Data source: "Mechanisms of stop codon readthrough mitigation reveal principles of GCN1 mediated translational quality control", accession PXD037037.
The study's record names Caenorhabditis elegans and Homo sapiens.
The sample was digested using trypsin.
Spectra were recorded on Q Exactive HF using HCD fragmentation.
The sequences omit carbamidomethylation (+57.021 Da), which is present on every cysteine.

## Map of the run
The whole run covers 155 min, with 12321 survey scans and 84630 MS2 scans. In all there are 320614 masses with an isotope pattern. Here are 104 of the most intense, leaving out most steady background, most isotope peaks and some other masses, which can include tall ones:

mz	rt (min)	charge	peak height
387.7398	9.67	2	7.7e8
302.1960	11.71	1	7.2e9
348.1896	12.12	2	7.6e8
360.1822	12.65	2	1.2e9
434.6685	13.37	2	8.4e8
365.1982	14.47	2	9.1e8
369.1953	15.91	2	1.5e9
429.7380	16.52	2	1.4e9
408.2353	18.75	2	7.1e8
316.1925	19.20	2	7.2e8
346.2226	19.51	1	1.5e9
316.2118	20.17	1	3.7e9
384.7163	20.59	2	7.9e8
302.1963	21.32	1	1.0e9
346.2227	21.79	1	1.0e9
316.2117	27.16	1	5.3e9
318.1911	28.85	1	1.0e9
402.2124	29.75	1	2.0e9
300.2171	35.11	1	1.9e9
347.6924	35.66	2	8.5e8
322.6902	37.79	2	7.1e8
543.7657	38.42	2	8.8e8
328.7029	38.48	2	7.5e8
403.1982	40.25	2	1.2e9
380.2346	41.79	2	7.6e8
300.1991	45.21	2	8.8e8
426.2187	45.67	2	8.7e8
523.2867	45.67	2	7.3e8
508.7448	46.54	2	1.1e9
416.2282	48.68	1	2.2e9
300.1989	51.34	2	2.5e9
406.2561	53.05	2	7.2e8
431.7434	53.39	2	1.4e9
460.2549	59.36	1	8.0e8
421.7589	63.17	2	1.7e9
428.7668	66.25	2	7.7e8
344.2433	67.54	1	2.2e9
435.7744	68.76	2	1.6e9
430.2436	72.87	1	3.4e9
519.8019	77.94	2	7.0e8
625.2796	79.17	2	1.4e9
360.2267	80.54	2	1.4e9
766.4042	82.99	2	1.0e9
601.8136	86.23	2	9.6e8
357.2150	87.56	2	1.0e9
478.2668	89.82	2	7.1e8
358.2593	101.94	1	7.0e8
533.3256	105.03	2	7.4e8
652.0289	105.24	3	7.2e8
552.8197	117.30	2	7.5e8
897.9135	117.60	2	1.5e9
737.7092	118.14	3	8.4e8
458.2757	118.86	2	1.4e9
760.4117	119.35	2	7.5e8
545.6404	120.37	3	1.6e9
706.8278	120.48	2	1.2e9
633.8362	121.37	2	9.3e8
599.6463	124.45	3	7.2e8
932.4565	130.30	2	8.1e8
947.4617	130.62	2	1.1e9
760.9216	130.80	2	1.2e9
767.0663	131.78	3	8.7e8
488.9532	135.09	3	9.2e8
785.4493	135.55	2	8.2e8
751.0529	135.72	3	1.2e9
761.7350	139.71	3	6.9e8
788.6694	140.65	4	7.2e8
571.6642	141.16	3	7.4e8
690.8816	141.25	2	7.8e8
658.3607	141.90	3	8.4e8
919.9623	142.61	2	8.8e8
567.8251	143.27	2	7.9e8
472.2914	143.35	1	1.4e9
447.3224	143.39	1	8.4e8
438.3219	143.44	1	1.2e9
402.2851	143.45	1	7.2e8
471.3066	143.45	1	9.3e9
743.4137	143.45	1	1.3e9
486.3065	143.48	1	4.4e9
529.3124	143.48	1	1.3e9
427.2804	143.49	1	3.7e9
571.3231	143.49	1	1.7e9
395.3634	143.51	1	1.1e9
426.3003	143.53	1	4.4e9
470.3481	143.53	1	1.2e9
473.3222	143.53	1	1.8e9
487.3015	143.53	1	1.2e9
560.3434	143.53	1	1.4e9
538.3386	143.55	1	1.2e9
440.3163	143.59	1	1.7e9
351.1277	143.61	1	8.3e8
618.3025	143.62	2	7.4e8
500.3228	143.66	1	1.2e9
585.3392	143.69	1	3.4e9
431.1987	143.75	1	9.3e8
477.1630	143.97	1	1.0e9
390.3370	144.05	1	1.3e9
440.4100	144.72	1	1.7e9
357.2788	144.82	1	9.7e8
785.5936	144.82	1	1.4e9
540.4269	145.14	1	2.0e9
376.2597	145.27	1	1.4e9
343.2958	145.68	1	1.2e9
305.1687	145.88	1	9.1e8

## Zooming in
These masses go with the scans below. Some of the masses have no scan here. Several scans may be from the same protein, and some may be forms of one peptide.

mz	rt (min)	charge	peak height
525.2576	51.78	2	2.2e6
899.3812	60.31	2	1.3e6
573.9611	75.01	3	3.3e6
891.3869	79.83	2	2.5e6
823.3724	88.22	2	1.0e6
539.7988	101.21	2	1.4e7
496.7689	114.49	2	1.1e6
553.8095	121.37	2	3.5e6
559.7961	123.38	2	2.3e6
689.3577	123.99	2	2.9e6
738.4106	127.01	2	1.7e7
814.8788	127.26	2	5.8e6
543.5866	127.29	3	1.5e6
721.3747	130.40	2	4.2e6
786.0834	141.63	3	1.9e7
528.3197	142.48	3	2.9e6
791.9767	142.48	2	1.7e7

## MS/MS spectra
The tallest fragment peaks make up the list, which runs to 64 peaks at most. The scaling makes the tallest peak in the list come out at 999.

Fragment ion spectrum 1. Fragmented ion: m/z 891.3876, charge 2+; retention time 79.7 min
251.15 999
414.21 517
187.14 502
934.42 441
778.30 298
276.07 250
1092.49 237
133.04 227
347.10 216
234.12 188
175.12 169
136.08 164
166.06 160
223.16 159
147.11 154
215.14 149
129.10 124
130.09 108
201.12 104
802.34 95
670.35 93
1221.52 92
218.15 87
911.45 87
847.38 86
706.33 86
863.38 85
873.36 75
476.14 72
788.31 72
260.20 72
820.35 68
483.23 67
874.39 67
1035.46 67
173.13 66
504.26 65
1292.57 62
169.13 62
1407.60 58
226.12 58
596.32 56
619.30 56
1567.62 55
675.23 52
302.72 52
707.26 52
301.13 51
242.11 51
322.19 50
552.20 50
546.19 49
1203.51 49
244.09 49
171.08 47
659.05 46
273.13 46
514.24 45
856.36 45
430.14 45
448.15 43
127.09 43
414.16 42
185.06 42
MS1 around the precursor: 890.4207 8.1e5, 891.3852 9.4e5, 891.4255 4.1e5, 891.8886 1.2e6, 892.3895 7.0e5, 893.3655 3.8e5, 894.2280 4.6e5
Proposed peptide: TICDAEGTPMSDDELK
Match confidence: 99%
Could also be: none
From: Replication factor C subunit 4 (rfc-4, P53016)
Peak labels:
y(1): 147.11
y(2): 260.20
y(4): 504.26
y(5): 619.30
y(6): 706.33
y(8): 934.42
y(9): 1035.46
y(10): 1092.49
y(11): 1221.52
y(12): 1292.57
y(13): 1407.60
y(14): 1567.62
b(2): 215.14
y(1)-H2O: 129.10
y(1)-NH3: 130.09
y(7)-NH3: 820.35
y(11)-H2O: 1203.51
a(2): 187.14
int(CDA): 347.10
int(CDAE): 476.14
int(PMSDD): 546.19
int(PMSDDE): 675.23
C(cam) immonium: 133.04

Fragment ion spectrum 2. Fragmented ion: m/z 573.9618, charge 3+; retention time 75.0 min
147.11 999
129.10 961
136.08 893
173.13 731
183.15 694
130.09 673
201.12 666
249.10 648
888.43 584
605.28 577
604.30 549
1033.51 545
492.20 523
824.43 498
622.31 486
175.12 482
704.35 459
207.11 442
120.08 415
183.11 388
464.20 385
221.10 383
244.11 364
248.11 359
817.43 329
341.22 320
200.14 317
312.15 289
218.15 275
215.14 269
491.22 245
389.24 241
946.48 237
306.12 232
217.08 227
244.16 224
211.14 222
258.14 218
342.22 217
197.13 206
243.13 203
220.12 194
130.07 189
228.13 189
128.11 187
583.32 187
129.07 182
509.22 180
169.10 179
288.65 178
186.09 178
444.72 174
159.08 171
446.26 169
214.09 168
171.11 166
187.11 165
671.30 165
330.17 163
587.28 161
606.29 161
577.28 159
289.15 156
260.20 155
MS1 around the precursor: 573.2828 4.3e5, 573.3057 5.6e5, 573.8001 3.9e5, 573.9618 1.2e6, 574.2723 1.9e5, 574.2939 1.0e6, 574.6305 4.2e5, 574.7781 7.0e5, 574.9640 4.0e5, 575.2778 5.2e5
Proposed peptide: QHGWLPISAM(ox)HEVAK
Match confidence: 99%
Could also be: none
From: Probable NADH dehydrogenase [ubiquinone] flavoprotein 2, mitochondrial (nduv-2, Q20719)
Peak labels:
y(1): 147.11
y(2): 218.15
y(4): 446.26
y(5): 583.32
y(8): 888.43
y(8)++: 444.72
b(4): 509.22
b(5): 622.31
y(1)-H2O: 129.10
y(1)-NH3: 130.09
y(2)-H2O: 200.14
y(2)-NH3: 201.12
y(8)-CH4SO: 824.43
b(2)-H2O: 248.11
b(2)-NH3: 249.10
b(3)-NH3: 306.12
b(4)-H2O: 491.22
b(4)-NH3: 492.20
b(5)-H2O: 604.30
b(5)-NH3: 605.28

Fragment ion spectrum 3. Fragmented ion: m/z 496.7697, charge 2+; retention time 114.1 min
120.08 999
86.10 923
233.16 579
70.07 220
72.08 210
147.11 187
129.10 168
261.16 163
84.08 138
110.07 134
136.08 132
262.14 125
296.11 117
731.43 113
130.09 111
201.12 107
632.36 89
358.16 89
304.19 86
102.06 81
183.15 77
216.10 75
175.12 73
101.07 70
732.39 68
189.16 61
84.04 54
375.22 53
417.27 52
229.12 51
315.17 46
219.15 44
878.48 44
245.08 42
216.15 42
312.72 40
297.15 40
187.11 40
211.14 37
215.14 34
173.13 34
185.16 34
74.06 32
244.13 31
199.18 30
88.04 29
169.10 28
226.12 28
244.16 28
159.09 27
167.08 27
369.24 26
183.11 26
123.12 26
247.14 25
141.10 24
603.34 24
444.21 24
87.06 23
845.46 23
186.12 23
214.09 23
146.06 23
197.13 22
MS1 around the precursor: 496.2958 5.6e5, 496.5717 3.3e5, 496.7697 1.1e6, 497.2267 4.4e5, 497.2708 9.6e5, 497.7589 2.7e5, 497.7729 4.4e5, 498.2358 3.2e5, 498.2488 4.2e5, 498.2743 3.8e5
Proposed peptide: FLEDLIDK
Match confidence: 99%
Could also be: none
From: Pecanex-like protein (B0511.12, G4RT15)
Peak labels:
y(1): 147.11
y(2): 262.14
y(3): 375.22
y(5): 603.34
y(6): 732.39
y(7): 845.46
b(2): 261.16
y(1)-H2O: 129.10
y(1)-NH3: 130.09
y(2)-H2O: 244.13
a(2): 233.16
int(DL-CO): 201.12
int(DL): 229.12
int(ED): 245.08
int(LED): 358.16
E-H2O immonium: 84.04
K-NH3 immonium: 84.08
L/I immonium: 86.10
D immonium: 88.04
E immonium: 102.06
F immonium: 120.08

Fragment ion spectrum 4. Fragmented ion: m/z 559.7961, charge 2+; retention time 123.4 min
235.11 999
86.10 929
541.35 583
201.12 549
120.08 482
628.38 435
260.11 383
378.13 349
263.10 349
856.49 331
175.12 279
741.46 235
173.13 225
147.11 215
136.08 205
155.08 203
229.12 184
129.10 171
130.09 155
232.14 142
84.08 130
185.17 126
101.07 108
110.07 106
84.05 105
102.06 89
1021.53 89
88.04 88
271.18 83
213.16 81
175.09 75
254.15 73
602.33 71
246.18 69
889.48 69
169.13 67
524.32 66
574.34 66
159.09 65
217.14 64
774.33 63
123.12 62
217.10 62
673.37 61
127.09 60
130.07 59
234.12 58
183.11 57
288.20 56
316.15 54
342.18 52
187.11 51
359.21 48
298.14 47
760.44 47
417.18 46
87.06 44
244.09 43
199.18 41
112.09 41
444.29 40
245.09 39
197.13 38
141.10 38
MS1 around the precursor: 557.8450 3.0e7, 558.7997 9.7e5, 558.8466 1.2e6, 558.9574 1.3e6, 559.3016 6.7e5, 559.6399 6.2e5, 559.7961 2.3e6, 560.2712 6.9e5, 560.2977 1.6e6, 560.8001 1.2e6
Proposed peptide: PGFDLEDVVK
Match confidence: 75%
Could also be: none
From: Lysine-specific demethylase 7 homolog (jmjd-1.2, Q9GYI0), if the peptide is right
Peak labels:
y(1): 147.11
y(2): 246.18
y(9): 1021.53
b(2): 155.08
b(4): 417.18
b(7): 774.33
y(1)-H2O: 129.10
y(1)-NH3: 130.09
a(2): 127.09
E-H2O immonium: 84.05
K-NH3 immonium: 84.08
L/I immonium: 86.10
D immonium: 88.04
E immonium: 102.06
F immonium: 120.08

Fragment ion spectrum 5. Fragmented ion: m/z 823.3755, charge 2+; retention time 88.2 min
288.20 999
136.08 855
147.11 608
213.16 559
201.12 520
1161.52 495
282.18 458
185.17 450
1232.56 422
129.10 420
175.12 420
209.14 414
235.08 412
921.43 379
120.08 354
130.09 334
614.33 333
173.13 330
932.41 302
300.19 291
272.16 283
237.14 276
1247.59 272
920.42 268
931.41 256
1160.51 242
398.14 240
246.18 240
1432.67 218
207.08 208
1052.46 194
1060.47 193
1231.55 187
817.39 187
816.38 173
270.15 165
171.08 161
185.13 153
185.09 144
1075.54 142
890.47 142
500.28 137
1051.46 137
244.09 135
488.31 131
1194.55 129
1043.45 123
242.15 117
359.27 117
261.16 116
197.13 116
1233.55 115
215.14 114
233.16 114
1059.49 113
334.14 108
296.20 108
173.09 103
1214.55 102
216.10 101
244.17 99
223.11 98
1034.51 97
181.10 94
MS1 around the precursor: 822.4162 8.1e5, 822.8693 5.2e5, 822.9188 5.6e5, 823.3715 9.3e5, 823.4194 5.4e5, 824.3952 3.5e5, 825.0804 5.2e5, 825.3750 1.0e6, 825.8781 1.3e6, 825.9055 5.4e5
Proposed peptide: M(ox)SYGDGQCELEIVK via the M+1 peak
Match confidence: 90%
Could also be: none
From: Glyoxalase 1 (glod-4, Q09253)
Peak labels:
y(1): 147.11
y(2): 246.18
y(3): 359.27
y(4): 488.31
y(7): 890.47
y(9): 1075.54
y(11): 1247.59
b(2): 235.08
b(3): 398.14
y(1)-H2O: 129.10
y(1)-NH3: 130.09
b(2)-CH4SO: 171.08
b(3)-CH4SO: 334.14
a(2): 207.08
Y immonium: 136.08

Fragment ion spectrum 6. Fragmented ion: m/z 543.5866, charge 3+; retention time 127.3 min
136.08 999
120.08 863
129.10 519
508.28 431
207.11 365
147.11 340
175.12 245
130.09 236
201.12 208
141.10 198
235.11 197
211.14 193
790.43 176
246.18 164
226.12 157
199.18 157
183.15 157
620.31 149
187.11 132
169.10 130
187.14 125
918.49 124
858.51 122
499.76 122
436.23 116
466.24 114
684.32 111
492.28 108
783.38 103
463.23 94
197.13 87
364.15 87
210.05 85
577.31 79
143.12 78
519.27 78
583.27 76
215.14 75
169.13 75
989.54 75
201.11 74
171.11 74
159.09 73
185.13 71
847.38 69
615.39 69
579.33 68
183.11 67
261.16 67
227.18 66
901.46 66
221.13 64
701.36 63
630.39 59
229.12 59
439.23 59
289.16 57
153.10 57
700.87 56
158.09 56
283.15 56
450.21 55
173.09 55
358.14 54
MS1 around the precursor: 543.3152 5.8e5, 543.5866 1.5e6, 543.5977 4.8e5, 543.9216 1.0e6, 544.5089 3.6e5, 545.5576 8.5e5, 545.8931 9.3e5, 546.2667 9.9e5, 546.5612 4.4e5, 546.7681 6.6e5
Proposed peptide: AYEVATFYTM(ox)FNR
Match confidence: 99%
Could also be: none
From: Probable NADH dehydrogenase [ubiquinone] flavoprotein 2, mitochondrial (nduv-2, Q20719)
Peak labels:
y(1): 175.12
y(2): 289.16
y(3): 436.23
y(4): 583.27
y(5): 684.32
y(6): 847.38
b(2): 235.11
b(3): 364.15
b(4): 463.23
y(1)-NH3: 158.09
y(4)-CH4SO: 519.27
y(6)-CH4SO: 783.38
a(2): 207.11
F immonium: 120.08
Y immonium: 136.08

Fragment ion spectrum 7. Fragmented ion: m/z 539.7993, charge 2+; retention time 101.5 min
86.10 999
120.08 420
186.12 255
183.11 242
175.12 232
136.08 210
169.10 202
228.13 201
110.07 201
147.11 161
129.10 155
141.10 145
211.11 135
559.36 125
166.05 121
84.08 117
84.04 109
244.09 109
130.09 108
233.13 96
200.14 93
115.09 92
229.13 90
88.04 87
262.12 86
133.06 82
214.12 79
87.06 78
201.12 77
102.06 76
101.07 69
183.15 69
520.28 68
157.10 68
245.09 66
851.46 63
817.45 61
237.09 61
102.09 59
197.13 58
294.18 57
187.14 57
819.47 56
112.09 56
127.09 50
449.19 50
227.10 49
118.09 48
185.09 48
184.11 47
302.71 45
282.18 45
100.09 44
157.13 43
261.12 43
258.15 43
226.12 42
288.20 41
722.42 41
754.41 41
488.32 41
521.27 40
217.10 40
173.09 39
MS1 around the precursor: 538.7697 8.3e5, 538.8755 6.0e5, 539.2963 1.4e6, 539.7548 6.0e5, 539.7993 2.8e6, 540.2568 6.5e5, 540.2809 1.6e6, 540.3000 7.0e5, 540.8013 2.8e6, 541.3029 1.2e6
Proposed peptide: none found

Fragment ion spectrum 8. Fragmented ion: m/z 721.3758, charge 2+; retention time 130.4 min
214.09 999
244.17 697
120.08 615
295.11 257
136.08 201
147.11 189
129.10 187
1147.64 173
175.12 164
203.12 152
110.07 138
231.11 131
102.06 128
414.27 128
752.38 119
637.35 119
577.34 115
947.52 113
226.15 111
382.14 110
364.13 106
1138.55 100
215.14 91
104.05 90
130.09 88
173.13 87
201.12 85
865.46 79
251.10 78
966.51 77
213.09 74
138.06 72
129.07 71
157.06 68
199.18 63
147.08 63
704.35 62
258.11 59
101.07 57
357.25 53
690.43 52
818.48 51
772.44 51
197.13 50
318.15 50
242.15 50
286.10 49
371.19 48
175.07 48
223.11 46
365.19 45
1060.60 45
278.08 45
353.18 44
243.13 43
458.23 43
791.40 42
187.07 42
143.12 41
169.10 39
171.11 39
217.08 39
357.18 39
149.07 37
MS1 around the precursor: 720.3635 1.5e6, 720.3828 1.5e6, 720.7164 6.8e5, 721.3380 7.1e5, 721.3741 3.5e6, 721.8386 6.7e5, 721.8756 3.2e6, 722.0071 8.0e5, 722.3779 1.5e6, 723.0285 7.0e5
Proposed peptide: FM(ox)SLEQLYGLPK
Match confidence: 99%
Could also be: none
From: 2O16 (2O16, G5EC67)
Peak labels:
y(1): 147.11
y(2): 244.17
y(3): 357.25
y(4): 414.27
y(5): 577.34
y(7): 818.48
y(8): 947.52
y(9): 1060.60
y(10): 1147.64
b(2): 295.11
b(3): 382.14
y(1)-H2O: 129.10
y(1)-NH3: 130.09
y(2)-H2O: 226.15
b(2)-CH4SO: 231.11
b(3)-CH4SO: 318.15
b(3)-H2O: 364.13
int(GL-CO): 143.12
int(GL): 171.11
int(SL-CO): 173.13
int(SL): 201.12
int(LE-CO): 215.14
int(QL): 242.15
int(LE): 243.13
int(EQ): 258.11
int(LEQ-H2O): 353.18
int(LEQ): 371.19
int(SLEQ): 458.23
Q immonium: 101.07
E immonium: 102.06
M immonium: 104.05
F immonium: 120.08
Y immonium: 136.08
Probably co-isolated: SSEGDTLDAMFLR, charge 2, m/z 721.34; its peaks: b(2) 175.07, y(1) 175.12, y(5) 637.35, y(6) 752.38, y(7) 865.46, y(8) 966.51, y(10) 1138.55

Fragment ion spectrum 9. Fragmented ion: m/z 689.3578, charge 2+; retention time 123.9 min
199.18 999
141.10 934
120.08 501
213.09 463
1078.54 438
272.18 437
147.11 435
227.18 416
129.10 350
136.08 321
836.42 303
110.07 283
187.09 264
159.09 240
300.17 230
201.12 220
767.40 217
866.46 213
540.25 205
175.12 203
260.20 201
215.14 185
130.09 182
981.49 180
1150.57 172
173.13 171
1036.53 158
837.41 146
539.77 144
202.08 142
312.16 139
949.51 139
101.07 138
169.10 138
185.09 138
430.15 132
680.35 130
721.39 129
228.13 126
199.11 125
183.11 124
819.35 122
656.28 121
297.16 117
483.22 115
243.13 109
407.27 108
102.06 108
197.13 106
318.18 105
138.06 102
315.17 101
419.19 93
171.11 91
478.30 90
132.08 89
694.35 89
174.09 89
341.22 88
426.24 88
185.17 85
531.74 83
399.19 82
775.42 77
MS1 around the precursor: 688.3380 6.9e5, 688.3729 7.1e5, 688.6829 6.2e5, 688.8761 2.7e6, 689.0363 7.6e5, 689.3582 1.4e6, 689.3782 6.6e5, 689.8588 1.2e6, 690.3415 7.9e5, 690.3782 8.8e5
Proposed peptide: LWPDVSGAEYIK
Match confidence: 99%
Could also be: none
From: Lysine-specific demethylase 7 homolog (jmjd-1.2, Q9GYI0)
Peak labels:
y(1): 147.11
y(2): 260.20
y(7): 767.40
y(8): 866.46
y(9): 981.49
y(10): 1078.54
y(10)++: 539.77
b(2): 300.17
y(1)-H2O: 129.10
y(1)-NH3: 130.09
a(2): 272.18
int(PDV): 312.16
int(VSGA): 315.17
int(PDVS): 399.19
E immonium: 102.06
Y immonium: 136.08
W immonium: 159.09
Probably co-isolated: LLNSIDENAFLK, charge 2, m/z 688.88; its peaks: b(2) 227.18, b(3) 341.22, y(3) 407.27, y(4) 478.30, y(6) 721.39, y(7) 836.42, y(9) 1036.53, y(10) 1150.57

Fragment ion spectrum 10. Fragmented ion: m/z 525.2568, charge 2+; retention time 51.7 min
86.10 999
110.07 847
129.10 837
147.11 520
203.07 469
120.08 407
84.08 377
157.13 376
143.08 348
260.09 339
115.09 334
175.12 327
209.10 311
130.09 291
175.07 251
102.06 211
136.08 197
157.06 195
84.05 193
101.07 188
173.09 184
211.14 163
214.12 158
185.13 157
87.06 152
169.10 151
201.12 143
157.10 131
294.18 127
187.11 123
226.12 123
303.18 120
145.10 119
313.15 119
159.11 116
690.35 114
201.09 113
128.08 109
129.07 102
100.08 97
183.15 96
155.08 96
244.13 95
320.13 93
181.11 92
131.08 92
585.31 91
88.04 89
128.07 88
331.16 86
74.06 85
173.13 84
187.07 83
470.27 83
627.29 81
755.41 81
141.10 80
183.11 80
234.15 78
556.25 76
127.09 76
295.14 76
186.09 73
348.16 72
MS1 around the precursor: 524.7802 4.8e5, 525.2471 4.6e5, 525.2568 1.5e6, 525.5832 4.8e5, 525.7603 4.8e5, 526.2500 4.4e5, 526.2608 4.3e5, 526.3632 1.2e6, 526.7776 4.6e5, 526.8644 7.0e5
Proposed peptide: HAEFAAEFK
Match confidence: 99%
Could also be: none
From: glucuronosyltransferase (ugt-7, O16243)
Peak labels:
y(1): 147.11
y(2): 294.18
b(2): 209.10
b(5): 556.25
b(6): 627.29
y(1)-H2O: 129.10
y(1)-NH3: 130.09
b(3)-H2O: 320.13
a(2): 181.11
int(AEF): 348.16
E-H2O immonium: 84.05
K-NH3 immonium: 84.08
E immonium: 102.06
H immonium: 110.07
F immonium: 120.08

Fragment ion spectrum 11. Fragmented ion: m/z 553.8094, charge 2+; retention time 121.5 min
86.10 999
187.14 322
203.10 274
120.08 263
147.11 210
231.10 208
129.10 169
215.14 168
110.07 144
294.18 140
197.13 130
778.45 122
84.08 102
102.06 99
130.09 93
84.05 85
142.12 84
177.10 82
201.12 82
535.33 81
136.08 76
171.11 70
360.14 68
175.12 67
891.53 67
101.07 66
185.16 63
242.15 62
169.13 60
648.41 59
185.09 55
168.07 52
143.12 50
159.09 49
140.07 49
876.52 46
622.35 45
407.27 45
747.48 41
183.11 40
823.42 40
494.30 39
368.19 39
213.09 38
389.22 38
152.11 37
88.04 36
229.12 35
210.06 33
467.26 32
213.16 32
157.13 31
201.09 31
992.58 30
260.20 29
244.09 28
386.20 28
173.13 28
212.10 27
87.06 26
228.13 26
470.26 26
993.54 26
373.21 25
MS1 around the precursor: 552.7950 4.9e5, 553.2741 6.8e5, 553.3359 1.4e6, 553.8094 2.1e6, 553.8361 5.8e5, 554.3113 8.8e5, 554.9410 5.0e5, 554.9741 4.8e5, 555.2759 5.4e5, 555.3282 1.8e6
Proposed peptide: TEEVIGALFK
Match confidence: 99%
Could also be: none
From: Innexin-14 (inx-14, O62136)
Peak labels:
y(1): 147.11
y(2): 294.18
y(3): 407.27
y(5): 535.33
y(6): 648.41
y(7): 747.48
y(8): 876.52
b(2): 231.10
b(3): 360.14
y(1)-H2O: 129.10
y(1)-NH3: 130.09
b(2)-H2O: 213.09
a(2): 203.10
int(IG-CO): 143.12
int(IG): 171.11
int(VI-CO): 185.16
int(EV-CO): 201.12
int(VI): 213.16
int(EV): 229.12
int(IGA): 242.15
int(GALF): 389.22
E-H2O immonium: 84.05
K-NH3 immonium: 84.08
L/I immonium: 86.10
E immonium: 102.06
F immonium: 120.08

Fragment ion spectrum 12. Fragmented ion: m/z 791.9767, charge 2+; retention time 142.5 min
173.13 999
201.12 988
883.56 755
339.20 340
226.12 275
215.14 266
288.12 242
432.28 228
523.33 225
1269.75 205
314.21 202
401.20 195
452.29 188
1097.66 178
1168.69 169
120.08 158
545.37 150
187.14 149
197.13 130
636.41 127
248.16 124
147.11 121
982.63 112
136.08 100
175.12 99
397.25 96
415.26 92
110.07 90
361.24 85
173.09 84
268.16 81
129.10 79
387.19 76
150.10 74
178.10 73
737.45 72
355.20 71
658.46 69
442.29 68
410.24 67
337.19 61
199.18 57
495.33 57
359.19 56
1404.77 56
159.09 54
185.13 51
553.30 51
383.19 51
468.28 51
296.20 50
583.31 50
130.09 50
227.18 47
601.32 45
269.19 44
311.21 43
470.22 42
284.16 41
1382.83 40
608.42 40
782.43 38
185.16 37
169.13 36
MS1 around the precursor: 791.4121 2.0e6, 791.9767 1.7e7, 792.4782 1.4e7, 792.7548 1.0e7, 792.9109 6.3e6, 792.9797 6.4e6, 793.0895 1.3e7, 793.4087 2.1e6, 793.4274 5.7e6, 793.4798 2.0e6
Proposed peptide: SILTADVPQIIALTK
Match confidence: 99%
Could also be: none
From: Replication factor C subunit 4 (rfc-4, P53016)
Peak labels:
y(1): 147.11
y(2): 248.16
y(3): 361.24
y(4): 432.28
y(5): 545.37
y(6): 658.46
y(8): 883.56
y(8)++: 442.29
y(9): 982.63
y(10): 1097.66
y(11): 1168.69
y(12): 1269.75
y(13): 1382.83
b(2): 201.12
b(3): 314.21
b(4): 415.26
b(6): 601.32
y(1)-H2O: 129.10
y(1)-NH3: 130.09
b(3)-H2O: 296.20
b(4)-H2O: 397.25
b(5)-H2O: 468.28
b(6)-H2O: 583.31
a(2): 173.13
int(VP-CO): 169.13
int(TA): 173.09
int(IA): 185.13
int(LT-CO): 187.14
int(VP): 197.13
int(IL-CO): 199.18
int(LT): 215.14
int(PQ): 226.12
int(IL): 227.18
int(TAD): 288.12
int(PQI): 339.20
int(ADVP): 383.19
int(TADV): 387.19
int(LTAD): 401.20
int(PQII): 452.29
int(PQIIA): 523.33
int(PQIIAL): 636.41

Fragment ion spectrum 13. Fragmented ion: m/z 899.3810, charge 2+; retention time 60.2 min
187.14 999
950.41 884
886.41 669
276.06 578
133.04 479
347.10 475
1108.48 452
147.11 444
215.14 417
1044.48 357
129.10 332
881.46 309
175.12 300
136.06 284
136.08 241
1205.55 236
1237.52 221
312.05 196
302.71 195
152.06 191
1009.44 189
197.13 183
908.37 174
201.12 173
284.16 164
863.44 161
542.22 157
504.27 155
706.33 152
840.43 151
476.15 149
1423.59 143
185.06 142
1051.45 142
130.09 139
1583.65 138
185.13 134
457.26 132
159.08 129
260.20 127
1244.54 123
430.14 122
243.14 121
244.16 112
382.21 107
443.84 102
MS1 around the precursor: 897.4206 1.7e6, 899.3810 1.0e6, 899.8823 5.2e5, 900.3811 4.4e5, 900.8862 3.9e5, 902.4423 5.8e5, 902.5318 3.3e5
Against scan 1, this peptide measures about 15.99 Da heavier. The peaks in common include that scan's b(2), y(1), y(2), y(4) and y(6). Shifted by that mass: that scan's y(8) to 950.41, y(9) to 1051.45, y(10) to 1108.48, y(11) to 1237.52, y(13) to 1423.59.
Proposed peptide: TICDAEGTPM(ox)SDDELK
Match confidence: 99%
Could also be: none
From: Replication factor C subunit 4 (rfc-4, P53016)
Peak labels:
y(1): 147.11
y(2): 260.20
y(4): 504.27
y(6): 706.33
y(8): 950.41
y(9): 1051.45
y(10): 1108.48
y(11): 1237.52
y(13): 1423.59
b(2): 215.14
y(1)-H2O: 129.10
y(1)-NH3: 130.09
y(8)-CH4SO: 886.41
y(10)-CH4SO: 1044.48
b(2)-H2O: 197.13
a(2): 187.14
int(CDA): 347.10
int(CDAE): 476.15
C(cam) immonium: 133.04

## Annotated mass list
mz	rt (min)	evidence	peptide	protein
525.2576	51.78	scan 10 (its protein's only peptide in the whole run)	HAEFAAEFK	ugt-7 (rests on one peptide)
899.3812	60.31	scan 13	TICDAEGTPM(ox)SDDELK	rfc-4
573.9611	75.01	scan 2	QHGWLPISAM(ox)HEVAK	nduv-2
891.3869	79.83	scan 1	TICDAEGTPMSDDELK	rfc-4
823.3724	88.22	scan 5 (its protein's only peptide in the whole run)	M(ox)SYGDGQCELEIVK via the M+1 peak	glod-4 (rests on one peptide)
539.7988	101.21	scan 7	unknown	-
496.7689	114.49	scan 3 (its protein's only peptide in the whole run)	FLEDLIDK	Pecanex-like protein (G4RT15) (rests on one peptide)
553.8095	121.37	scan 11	TEEVIGALFK	inx-14
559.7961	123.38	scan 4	PGFDLEDVVK (uncertain)	jmjd-1.2, if the peptide is right
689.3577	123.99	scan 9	LWPDVSGAEYIK	jmjd-1.2
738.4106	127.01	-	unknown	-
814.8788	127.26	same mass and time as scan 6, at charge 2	AYEVATFYTM(ox)FNR	nduv-2
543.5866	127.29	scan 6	AYEVATFYTM(ox)FNR	nduv-2
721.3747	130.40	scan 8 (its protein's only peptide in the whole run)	FM(ox)SLEQLYGLPK	2O16 (rests on one peptide)
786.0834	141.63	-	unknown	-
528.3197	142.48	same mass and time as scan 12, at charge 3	SILTADVPQIIALTK	rfc-4
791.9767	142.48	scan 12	SILTADVPQIIALTK	rfc-4

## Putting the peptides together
- Scans 1, 12 and 13: 2 peptides of Replication factor C subunit 4 (rfc-4, P53016). These scans cover residues 188-203 and 254-268 of its 334 residues.
- Scans 2 and 6: 2 peptides of Probable NADH dehydrogenase [ubiquinone] flavoprotein 2, mitochondrial (nduv-2, Q20719). These scans cover residues 78-92 and 101-113 of its 239 residues.